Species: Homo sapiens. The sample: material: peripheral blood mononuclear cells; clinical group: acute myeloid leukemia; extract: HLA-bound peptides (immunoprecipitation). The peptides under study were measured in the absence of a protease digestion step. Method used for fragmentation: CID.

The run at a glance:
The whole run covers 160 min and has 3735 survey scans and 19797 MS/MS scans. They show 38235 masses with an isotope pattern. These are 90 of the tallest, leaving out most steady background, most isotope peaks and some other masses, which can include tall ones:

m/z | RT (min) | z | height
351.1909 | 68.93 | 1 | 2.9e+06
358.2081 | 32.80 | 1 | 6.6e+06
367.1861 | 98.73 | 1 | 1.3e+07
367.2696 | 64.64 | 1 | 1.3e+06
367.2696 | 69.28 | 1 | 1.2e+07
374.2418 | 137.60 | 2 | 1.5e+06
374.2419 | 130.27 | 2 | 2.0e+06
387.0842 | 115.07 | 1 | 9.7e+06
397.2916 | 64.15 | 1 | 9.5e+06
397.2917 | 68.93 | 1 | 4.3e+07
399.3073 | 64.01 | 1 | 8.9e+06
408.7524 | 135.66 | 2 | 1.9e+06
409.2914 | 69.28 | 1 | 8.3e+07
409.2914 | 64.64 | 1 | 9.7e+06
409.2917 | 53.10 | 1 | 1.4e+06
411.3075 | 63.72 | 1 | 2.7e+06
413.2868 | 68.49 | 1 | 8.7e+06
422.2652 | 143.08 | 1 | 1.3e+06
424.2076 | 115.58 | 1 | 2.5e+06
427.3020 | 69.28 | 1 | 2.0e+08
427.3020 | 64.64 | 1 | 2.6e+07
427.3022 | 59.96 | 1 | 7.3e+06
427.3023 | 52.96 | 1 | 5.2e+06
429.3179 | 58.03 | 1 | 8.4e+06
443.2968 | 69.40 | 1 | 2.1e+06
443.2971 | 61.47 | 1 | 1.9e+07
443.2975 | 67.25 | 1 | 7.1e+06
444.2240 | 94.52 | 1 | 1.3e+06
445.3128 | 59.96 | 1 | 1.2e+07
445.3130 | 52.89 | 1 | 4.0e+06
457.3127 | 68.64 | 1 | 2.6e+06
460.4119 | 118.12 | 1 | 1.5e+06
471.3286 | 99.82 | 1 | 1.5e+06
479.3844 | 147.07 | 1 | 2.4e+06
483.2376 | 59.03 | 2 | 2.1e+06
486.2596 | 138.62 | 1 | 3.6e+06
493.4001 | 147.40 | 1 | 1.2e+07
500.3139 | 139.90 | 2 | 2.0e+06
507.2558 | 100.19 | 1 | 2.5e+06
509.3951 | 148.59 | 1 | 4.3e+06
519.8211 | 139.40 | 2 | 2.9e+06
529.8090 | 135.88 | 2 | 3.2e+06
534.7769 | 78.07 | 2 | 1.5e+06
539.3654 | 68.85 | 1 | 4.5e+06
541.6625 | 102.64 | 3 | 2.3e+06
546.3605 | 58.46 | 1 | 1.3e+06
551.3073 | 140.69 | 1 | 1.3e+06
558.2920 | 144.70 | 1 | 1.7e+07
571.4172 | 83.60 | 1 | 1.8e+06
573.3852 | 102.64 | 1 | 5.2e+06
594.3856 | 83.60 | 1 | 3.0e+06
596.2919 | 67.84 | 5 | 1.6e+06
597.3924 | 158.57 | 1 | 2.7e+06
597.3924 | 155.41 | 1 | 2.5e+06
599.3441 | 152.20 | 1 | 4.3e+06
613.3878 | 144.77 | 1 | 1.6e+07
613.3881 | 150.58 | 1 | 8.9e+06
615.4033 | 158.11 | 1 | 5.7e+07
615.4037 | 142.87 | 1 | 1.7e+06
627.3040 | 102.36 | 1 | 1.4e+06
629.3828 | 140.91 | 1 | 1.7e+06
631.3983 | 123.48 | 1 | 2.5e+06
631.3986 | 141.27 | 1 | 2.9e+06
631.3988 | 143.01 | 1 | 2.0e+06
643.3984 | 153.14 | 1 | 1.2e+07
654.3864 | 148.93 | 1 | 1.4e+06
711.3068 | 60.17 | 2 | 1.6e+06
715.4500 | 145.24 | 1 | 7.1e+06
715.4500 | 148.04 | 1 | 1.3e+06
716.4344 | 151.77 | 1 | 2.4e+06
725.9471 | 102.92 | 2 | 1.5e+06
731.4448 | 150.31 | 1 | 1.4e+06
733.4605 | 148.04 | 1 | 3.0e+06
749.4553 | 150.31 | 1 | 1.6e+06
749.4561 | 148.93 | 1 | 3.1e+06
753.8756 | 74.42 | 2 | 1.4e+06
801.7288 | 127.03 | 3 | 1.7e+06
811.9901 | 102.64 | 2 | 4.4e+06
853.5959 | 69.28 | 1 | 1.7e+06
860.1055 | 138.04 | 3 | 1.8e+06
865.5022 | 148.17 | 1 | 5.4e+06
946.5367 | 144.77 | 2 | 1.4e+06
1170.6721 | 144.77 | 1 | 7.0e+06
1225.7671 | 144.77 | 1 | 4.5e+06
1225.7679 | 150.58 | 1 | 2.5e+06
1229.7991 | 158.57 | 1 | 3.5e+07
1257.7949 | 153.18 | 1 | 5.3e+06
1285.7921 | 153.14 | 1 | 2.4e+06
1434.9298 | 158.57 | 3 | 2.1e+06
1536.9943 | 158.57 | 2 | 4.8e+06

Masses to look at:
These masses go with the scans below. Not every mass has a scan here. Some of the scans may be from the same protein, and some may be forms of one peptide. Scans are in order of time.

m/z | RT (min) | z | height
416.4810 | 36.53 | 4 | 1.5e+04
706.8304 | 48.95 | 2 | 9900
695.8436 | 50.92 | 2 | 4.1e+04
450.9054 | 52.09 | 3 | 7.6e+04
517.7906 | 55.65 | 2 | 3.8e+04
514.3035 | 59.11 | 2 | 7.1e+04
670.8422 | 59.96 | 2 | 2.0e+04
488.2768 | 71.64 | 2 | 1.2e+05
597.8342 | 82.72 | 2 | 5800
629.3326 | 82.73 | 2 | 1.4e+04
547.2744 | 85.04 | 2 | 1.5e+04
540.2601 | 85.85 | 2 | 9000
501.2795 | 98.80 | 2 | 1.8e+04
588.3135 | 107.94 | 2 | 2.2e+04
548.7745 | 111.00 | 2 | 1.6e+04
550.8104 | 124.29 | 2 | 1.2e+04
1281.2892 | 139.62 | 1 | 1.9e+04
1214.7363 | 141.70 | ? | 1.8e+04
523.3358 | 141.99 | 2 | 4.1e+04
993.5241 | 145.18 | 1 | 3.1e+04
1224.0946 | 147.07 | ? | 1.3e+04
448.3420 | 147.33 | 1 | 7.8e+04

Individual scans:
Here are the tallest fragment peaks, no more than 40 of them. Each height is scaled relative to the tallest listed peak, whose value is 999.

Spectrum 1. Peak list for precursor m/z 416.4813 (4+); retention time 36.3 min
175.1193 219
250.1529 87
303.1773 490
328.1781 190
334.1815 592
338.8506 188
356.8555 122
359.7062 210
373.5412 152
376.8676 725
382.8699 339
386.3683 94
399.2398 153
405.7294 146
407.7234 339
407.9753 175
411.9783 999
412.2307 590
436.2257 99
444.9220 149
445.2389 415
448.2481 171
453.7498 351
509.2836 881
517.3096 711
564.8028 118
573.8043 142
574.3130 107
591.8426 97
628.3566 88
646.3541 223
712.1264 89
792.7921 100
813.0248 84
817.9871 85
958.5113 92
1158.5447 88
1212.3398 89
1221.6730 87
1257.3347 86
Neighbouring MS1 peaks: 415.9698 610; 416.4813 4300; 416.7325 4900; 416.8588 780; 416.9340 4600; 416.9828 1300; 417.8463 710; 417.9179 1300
Matched peaks: 175.1193: y1 +R; 303.1773: y2 +Q; 517.3096: y4 +TL; 646.3541: y5 +E; 359.7062: b5²⁺; 445.2389: b7²⁺ +NG; 509.2836: b8²⁺ +K; 573.8043: b9²⁺ +E; 382.8699: b9³⁺; 399.2398: y3-NH3; 250.1529: y4-H2O²⁺; 407.7234: b6-H2O²⁺; 436.2257: b7-H2O²⁺; 564.8028: b9-H2O²⁺; 411.9783: prec-H2O⁴⁺; 412.2307: prec-NH3⁴⁺
Call: RRYLENGKETLQR
Estimated confidence: highly likely, 90%
Source protein: HLA class I histocompatibility antigen, A alpha chain (HLA-A, P04439) (or a close relative)

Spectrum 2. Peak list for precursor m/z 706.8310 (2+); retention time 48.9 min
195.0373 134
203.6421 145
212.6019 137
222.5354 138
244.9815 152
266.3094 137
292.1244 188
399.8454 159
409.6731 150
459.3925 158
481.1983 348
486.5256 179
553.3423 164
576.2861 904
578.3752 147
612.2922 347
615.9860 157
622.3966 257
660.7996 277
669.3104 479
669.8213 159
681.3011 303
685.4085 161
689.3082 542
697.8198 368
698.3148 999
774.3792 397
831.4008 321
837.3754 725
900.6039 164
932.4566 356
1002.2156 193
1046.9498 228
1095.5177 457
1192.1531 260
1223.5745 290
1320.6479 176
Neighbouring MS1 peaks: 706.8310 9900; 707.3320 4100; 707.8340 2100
Matched peaks: 481.1983: y4; 837.3754: y8; 576.2861: b5; 774.3792: b7 +PT; 831.4008: b8 +G; 932.4566: b9 +T; 1095.5177: b10 +Y; 1223.5745: b11 +Q; 612.2922: b11²⁺; 669.3104: b12²⁺ +N; 660.7996: b12-NH3²⁺; 697.8198: prec-H2O²⁺; 698.3148: prec-NH3²⁺
Call: FRTGNPTGTYQNG
Estimated confidence: almost certain, 99%
Source protein: Probable ATP-dependent RNA helicase DDX5 (DDX5, P17844)

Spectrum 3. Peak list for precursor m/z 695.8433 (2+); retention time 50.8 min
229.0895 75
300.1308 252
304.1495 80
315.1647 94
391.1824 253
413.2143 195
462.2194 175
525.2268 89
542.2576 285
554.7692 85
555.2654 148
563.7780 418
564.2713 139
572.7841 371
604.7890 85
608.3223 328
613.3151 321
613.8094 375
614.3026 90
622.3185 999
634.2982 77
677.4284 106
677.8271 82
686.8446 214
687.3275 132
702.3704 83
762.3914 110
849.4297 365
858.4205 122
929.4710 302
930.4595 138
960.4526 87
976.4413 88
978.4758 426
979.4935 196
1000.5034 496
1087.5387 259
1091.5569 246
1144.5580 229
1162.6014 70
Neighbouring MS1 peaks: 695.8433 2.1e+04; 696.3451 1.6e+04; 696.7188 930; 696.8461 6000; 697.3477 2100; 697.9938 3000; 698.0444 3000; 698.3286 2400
Matched peaks: 304.1495: y3 +GVE; 391.1824: y4 +S; 462.2194: y5 +A; 634.2982: y7 +TA; 762.3914: y8 +K; 849.4297: y9 +S; 978.4758: y10 +E; 1091.5569: y11 +L; 1162.6014: y12 +A; 229.0895: b2 +NN; 300.1308: b3 +A; 413.2143: b4 +L; 542.2576: b5 +E; 929.4710: b9; 1000.5034: b10 +A; 1087.5387: b11 +S; 1144.5580: b12 +G; 572.7841: b12²⁺; 622.3185: b13²⁺ +V; 960.4526: y10-H2O; 525.2268: b5-NH3; 563.7780: b12-H2O²⁺; 564.2713: b12-NH3²⁺; 613.3151: b13-H2O²⁺; 613.8094: b13-NH3²⁺; 686.8446: prec-H2O²⁺; 687.3275: prec-NH3²⁺; 315.1647: internal ASGV
Call: NNALESKTAASGVE
Estimated confidence: almost certain, 99%
Source protein: PDZ and LIM domain protein 1 (PDLIM1, O00151)

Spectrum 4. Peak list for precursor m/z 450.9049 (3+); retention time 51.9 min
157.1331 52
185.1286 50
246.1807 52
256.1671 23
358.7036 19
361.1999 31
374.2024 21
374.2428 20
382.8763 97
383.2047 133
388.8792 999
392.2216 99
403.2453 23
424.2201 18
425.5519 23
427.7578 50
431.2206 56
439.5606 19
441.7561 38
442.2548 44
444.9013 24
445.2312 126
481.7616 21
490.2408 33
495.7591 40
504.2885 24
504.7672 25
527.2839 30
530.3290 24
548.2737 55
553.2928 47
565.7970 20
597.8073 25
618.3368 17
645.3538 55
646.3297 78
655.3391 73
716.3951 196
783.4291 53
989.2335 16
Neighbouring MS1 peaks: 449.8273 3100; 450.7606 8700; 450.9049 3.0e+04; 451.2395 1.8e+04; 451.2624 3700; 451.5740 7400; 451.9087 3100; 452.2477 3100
Matched peaks: 361.1999: y2 +RW; 490.2408: y3 +E; 646.3297: y4 +R; 424.2201: y6²⁺ +NS; 548.2737: y8²⁺ +FT; 597.8073: y9²⁺ +V; 403.2453: b3 +RVF; 504.2885: b4 +T; 618.3368: b5 +N; 495.7591: b8²⁺ +SRE; 444.9013: prec-H2O³⁺; 445.2312: prec-NH3³⁺
Call: RVFTNSRERW
Estimated confidence: almost certain, 99%
Source protein: Protein lyl-1 (LYL1, P12980)
Apparently also in the isolation window: ALADGVQKV (2+, m/z 450.76): 185.1286: b2; 246.1807: y2; 256.1671: b3; 374.2428: y3; 527.2839: b6; 530.3290: y5; 645.3538: y6; 655.3391: b7; 716.3951: y7

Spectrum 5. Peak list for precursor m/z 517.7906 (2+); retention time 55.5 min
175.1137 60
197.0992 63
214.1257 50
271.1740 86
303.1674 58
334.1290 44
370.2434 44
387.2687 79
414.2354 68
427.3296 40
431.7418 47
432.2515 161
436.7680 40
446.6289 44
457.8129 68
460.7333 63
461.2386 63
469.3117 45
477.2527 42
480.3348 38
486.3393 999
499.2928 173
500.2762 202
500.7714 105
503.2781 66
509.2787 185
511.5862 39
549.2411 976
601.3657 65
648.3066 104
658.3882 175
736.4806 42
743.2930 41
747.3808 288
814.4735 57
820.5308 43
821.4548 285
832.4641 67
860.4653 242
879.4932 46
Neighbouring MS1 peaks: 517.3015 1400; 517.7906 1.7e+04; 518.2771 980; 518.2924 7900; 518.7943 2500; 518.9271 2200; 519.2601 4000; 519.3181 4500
Matched peaks: 387.2687: y3 +VLR; 486.3393: y4 +V; 601.3657: y5 +D; 658.3882: y6 +G; 821.4548: y7 +Y; 214.1257: b2 +GR; 549.2411: b5 +YGD; 648.3066: b6 +V; 747.3808: b7 +V; 860.4653: b8 +L; 271.1740: y2-NH3; 370.2434: y3-NH3; 469.3117: y4-NH3; 832.4641: a8; 509.2787: prec-NH3²⁺
Call: GRYGDVVLR
Estimated confidence: almost certain, 99%
Source protein: Transferrin receptor protein 2 (TFR2, Q9UP52)

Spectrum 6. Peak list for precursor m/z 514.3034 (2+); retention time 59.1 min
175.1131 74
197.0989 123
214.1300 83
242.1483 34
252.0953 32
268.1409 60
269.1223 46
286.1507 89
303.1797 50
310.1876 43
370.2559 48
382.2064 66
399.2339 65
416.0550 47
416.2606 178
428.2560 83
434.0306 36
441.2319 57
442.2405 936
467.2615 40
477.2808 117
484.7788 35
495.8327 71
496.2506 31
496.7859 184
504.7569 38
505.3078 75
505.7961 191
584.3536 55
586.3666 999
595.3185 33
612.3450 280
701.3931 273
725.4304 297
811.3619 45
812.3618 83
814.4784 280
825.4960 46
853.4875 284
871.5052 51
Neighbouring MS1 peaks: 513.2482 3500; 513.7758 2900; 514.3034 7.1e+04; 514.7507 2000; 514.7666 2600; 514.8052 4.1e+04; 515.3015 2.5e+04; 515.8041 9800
Matched peaks: 303.1797: y2 +QR; 416.2606: y3 +L; 586.3666: y5 +AV; 701.3931: y6 +D; 814.4784: y7 +L; 214.1300: b2 +GR; 442.2405: b4 +LD; 612.3450: b6 +AV; 725.4304: b7 +L; 853.4875: b8 +Q; 286.1507: y2-NH3; 399.2339: y3-NH3; 477.2808: y8-NH3²⁺; 310.1876: b3-NH3; 496.2506: b5-NH3; 595.3185: b6-NH3; 584.3536: a6; 825.4960: a8; 242.1483: internal LQ
Call: GRLDAVLQR
Estimated confidence: almost certain, 99%
Source protein: Protein PML (PML, P29590)

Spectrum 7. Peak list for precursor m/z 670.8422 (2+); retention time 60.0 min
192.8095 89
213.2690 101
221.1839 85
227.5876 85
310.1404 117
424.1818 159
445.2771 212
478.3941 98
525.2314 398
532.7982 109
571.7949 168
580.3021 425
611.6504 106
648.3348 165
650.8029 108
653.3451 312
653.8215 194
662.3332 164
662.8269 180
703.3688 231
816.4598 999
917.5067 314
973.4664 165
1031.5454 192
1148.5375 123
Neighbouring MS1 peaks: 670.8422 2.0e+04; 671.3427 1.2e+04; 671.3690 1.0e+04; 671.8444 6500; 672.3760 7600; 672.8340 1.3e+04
Matched peaks: 310.1404: y2 +QY; 424.1818: y3 +N; 525.2314: y4 +T; 703.3688: b7; 816.4598: b8 +I; 917.5067: b9 +T; 1031.5454: b10 +N; 580.3021: b11²⁺ +Q; 571.7949: b11-NH3²⁺; 662.3332: prec-NH3²⁺
Call: SSTTARVITNQY
Estimated confidence: highly likely, 90%
Source protein: PDZ and LIM domain protein 1 (PDLIM1, O00151)

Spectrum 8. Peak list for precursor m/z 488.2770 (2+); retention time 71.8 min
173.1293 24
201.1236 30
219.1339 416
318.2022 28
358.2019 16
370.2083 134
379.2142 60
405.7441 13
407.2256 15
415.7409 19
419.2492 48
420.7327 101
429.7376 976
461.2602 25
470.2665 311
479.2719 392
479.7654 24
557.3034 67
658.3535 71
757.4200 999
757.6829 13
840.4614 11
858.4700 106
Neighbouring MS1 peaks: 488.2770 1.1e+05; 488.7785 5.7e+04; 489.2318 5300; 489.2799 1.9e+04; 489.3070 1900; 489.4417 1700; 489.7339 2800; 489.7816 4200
Matched peaks: 219.1339: y2 +TV; 318.2022: y3 +V; 419.2492: y4 +T; 557.3034: b5; 658.3535: b6 +T; 757.4200: b7 +V; 379.2142: b7²⁺; 858.4700: b8 +T; 429.7376: b8²⁺; 201.1236: y2-H2O; 370.2083: b7-H2O²⁺; 840.4614: b8-H2O; 420.7327: b8-H2O²⁺; 479.2719: prec-H2O²⁺; 479.7654: prec-NH3²⁺
Call: RTADITVTV
Estimated confidence: highly likely, 90%
Source protein: Integrin alpha-E (ITGAE, P38570)

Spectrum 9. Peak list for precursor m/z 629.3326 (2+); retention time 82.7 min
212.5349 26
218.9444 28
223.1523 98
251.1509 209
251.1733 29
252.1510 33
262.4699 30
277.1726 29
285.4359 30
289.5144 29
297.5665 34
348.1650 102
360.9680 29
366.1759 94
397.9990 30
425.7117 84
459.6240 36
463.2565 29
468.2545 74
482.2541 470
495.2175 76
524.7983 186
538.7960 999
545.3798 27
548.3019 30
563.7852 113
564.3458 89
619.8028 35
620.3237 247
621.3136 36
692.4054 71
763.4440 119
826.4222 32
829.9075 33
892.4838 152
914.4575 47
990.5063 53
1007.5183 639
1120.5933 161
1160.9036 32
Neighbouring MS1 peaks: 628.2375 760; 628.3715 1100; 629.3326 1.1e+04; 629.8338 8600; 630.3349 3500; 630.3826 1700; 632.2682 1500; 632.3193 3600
Matched peaks: 564.3458: y4; 692.4054: y5 +Q; 763.4440: y6 +A; 892.4838: y7 +E; 1007.5183: y8 +D; 1120.5933: y9 +L; 251.1509: b2 +HL; 366.1759: b3 +D; 495.2175: b4 +E; 425.7117: b7²⁺ +AQR; 482.2541: b8²⁺ +L; 538.7960: b9²⁺ +L; 348.1650: b3-H2O; 223.1523: a2; 620.3237: prec-H2O²⁺
Call: HLDEAQRLLY
Estimated confidence: almost certain, 99%
Source protein: Zinc finger protein 547 (ZNF547, Q8IVP9) (or a close relative)

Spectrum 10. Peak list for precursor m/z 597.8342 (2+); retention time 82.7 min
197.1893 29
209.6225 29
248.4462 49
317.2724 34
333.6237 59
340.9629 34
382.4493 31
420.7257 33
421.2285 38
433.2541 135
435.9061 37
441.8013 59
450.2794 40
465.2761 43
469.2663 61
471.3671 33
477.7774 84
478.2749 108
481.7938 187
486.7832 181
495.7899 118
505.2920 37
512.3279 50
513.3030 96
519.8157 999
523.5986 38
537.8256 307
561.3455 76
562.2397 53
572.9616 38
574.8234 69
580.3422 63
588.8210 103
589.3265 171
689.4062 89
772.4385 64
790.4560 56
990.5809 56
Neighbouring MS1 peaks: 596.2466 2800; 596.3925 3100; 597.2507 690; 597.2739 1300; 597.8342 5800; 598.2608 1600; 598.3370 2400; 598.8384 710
Matched peaks: 433.2541: b3 +RLY; 561.3455: b4 +K; 689.4062: b5 +Q; 790.4560: b6 +T; 990.5809: b8 +SL; 495.7899: b8²⁺; 772.4385: b6-H2O; 486.7832: b8-H2O²⁺; 588.8210: prec-H2O²⁺; 589.3265: prec-NH3²⁺
Call: RLYKQTSLW
Estimated confidence: almost certain, 99%
Source protein: Nuclear pore complex protein Nup214 (NUP214, P35658)

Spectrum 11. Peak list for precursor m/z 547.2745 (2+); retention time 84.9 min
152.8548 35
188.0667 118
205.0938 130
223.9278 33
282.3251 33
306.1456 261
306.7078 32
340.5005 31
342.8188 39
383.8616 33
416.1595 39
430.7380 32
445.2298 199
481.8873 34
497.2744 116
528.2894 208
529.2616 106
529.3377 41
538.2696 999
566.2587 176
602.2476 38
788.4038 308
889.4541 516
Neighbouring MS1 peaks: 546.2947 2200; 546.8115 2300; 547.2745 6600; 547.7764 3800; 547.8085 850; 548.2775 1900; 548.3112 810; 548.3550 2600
Matched peaks: 205.0938: y1 +W; 306.1456: y2 +T; 566.2587: y4 +PY; 528.2894: b5; 788.4038: b7 +PY; 889.4541: b8 +T; 445.2298: b8²⁺; 538.2696: prec-H2O²⁺
Call: RVASNPYTW
Estimated confidence: highly likely, 90%
Source protein: Spectrin alpha chain, non-erythrocytic 1 (SPTAN1, Q13813)

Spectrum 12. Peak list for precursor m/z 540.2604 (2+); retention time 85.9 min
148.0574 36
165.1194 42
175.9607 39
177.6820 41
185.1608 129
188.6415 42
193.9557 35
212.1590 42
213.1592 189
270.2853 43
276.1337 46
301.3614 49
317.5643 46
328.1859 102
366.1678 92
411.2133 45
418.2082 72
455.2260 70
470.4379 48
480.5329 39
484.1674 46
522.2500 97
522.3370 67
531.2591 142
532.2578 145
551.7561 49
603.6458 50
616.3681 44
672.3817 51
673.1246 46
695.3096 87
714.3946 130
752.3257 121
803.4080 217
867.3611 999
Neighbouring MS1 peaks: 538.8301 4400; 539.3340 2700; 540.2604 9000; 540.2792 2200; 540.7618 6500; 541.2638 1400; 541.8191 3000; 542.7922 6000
Matched peaks: 418.2082: y3 +VHY; 695.3096: y5 +YN; 867.3611: y7 +DG; 213.1592: b2 +LV; 328.1859: b3 +D; 531.2591: prec-H2O²⁺
Call: LVDGYNVHY
Estimated confidence: almost certain, 99%
Source protein: Mitochondrial disaggregase (CLPB, Q9H078)

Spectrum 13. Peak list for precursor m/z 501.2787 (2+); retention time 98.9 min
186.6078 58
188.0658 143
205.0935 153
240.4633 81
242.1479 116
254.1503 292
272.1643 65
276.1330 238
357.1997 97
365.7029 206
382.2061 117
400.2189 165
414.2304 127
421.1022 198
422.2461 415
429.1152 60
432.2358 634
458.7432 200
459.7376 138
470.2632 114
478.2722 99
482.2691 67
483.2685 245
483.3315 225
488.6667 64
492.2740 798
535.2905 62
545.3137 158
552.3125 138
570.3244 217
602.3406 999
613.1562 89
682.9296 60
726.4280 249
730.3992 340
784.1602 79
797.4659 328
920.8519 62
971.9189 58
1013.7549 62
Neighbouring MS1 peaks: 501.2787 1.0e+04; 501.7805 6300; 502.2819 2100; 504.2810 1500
Matched peaks: 205.0935: y1 +W; 276.1330: y2 +A; 432.2358: y3 +R; 545.3137: y4 +I; 602.3406: y5 +G; 730.3992: y6 +Q; 365.7029: y6²⁺; 422.2461: y7²⁺ +L; 272.1643: b3 +GTL; 400.2189: b4 +Q; 570.3244: b6 +GI; 726.4280: b7 +R; 797.4659: b8 +A; 254.1503: b3-H2O; 382.2061: b4-H2O; 552.3125: b6-H2O; 492.2740: prec-H2O²⁺; 242.1479: internal LQ
Call: GTLQGIRAW
Estimated confidence: almost certain, 99%
Source protein: Homeobox protein Nkx-2.3 (NKX2-3, Q8TAU0)

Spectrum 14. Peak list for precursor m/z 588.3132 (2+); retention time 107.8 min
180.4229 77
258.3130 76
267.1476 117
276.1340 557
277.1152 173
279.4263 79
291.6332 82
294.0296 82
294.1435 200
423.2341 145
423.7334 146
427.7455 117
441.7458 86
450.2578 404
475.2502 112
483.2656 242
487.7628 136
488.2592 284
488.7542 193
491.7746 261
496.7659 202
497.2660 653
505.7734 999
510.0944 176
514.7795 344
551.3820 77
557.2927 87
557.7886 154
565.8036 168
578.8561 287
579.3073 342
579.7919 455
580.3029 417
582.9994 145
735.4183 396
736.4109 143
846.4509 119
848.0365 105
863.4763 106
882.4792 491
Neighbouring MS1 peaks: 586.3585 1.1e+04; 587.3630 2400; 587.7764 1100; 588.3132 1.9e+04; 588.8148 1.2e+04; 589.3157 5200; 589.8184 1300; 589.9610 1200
Matched peaks: nothing assigned
Call: unassigned

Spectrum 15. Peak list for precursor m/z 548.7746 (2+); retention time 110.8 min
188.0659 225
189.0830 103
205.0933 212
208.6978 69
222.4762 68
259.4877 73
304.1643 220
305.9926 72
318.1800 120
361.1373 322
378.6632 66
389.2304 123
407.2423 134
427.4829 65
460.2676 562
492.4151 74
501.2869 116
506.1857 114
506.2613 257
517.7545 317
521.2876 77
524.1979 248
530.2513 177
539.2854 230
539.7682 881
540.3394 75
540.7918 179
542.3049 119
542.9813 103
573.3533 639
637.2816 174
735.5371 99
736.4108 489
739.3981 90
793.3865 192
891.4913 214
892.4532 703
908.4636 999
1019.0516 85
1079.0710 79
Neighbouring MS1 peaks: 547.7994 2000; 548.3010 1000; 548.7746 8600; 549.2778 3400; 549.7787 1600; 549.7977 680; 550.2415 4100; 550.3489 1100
Matched peaks: 205.0933: y1 +W; 304.1643: y2 +V; 460.2676: y3 +R; 573.3533: y4 +L; 736.4108: y5 +Y; 908.4636: y7 +GD; 361.1373: b4; 524.1979: b5 +Y; 637.2816: b6 +L; 793.3865: b7 +R; 892.4532: b8 +V; 506.1857: b5-H2O; 539.7682: prec-H2O²⁺
Call: TSGDYLRVW
Estimated confidence: almost certain, 99%
Source protein: DDB1- and CUL4-associated factor 7 (DCAF7, P61962)

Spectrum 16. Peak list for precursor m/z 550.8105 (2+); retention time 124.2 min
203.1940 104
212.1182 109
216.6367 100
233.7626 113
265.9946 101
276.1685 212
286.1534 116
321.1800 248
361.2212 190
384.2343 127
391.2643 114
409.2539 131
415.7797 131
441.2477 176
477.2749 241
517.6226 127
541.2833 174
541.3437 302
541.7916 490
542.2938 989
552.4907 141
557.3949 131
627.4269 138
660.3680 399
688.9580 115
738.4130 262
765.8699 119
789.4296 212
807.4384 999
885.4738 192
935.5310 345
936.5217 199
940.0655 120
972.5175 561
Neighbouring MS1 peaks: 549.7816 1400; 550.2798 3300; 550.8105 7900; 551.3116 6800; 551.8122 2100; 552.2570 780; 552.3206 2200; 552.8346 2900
Matched peaks: 441.2477: y3 +FKF; 738.4130: y6 +PSI; 885.4738: y7 +F; 972.5175: y8 +S; 660.3680: b6; 807.4384: b7 +F; 935.5310: b8 +K; 276.1685: y2-H2O; 789.4296: b7-H2O; 542.2938: prec-NH3²⁺
Call: KSFPSIFKF
Estimated confidence: almost certain, 99%
Source protein: Cotranscriptional regulator ARB2A (ARB2A, Q8WUF8)

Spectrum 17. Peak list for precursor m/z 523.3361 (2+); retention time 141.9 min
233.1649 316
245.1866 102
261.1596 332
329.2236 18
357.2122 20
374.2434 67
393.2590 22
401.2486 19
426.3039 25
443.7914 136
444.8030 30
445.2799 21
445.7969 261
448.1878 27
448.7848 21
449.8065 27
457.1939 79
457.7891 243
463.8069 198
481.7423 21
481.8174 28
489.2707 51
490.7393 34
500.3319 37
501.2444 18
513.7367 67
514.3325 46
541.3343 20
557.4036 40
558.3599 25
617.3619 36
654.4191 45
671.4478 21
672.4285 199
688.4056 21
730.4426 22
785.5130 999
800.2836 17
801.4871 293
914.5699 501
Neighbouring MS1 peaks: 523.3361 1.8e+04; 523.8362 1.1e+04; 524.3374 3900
Matched peaks: 245.1866: y2 +LI; 557.4036: y5 +KAL; 672.4285: y6 +D; 785.5130: y7 +L; 393.2590: y7²⁺; 449.8065: y8²⁺ +L; 261.1596: b2 +FL; 374.2434: b3 +L; 489.2707: b4 +D; 617.3619: b5 +K; 688.4056: b6 +A; 801.4871: b7 +L; 401.2486: b7²⁺; 914.5699: b8 +L; 457.7891: b8²⁺; 654.4191: y6-H2O; 448.7848: b8-H2O²⁺; 233.1649: a2; 514.3325: prec-H2O²⁺; 357.2122: internal LDK; 426.3039: internal KALL
Call: FLLDKALLI
Estimated confidence: almost certain, 99%
Source protein: Proto-oncogene vav (VAV1, P15498)

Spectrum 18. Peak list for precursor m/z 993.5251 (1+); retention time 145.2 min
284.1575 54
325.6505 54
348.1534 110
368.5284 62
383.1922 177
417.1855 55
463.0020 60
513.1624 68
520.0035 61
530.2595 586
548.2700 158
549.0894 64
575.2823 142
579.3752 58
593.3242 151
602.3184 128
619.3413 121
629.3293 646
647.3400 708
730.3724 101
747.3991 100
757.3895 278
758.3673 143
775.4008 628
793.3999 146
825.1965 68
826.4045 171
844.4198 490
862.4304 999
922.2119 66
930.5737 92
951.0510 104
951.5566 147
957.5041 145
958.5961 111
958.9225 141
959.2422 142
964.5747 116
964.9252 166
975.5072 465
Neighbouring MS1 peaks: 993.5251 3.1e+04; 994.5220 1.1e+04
Matched peaks: 593.3242: y5; 793.3999: y7 +AE; 548.2700: b5; 647.3400: b6 +V; 775.4008: b7 +Q; 862.4304: b8 +S; 383.1922: b4-H2O; 530.2595: b5-H2O; 629.3293: b6-H2O; 757.3895: b7-H2O; 758.3673: b7-NH3; 844.4198: b8-H2O; 619.3413: a6; 747.3991: a7; 975.5072: prec-H2O; 348.1534: internal AEF
Call: SLAEFVQSL
Estimated confidence: almost certain, 99%
Source protein: Ubiquitin carboxyl-terminal hydrolase 7 (USP7, Q93009)

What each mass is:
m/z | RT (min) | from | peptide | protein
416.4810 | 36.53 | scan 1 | RRYLENGKETLQR | HLA-A (or a close relative)
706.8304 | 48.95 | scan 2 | FRTGNPTGTYQNG | DDX5
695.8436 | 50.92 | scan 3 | NNALESKTAASGVE | PDLIM1
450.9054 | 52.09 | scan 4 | RVFTNSRERW | LYL1
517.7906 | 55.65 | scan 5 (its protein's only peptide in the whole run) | GRYGDVVLR | TFR2 (rests on one peptide)
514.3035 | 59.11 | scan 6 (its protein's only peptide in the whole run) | GRLDAVLQR | PML (rests on one peptide)
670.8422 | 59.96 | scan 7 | SSTTARVITNQY | PDLIM1
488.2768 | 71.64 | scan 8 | RTADITVTV | ITGAE
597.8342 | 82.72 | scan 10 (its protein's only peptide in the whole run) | RLYKQTSLW | NUP214 (rests on one peptide)
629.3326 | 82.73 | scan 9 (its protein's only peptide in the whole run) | HLDEAQRLLY | ZNF547 (or a close relative) (rests on one peptide)
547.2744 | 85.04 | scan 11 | RVASNPYTW | SPTAN1
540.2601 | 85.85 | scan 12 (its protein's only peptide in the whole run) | LVDGYNVHY | CLPB (rests on one peptide)
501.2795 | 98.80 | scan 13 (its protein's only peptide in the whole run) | GTLQGIRAW | NKX2-3 (rests on one peptide)
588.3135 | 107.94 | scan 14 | unknown | -
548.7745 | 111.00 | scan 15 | TSGDYLRVW | DCAF7
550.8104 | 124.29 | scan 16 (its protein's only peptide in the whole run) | KSFPSIFKF | ARB2A (rests on one peptide)
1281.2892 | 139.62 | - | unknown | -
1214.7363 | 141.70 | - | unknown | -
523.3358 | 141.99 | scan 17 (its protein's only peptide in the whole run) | FLLDKALLI | VAV1 (rests on one peptide)
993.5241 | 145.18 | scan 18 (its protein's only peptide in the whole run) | SLAEFVQSL | USP7 (rests on one peptide)
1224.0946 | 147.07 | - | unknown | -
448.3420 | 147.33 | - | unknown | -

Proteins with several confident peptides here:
- Scans 3 and 7: 2 peptides of PDZ and LIM domain protein 1 (PDLIM1, O00151). These scans cover residues 133-144 and 160-173 of its 329 residues.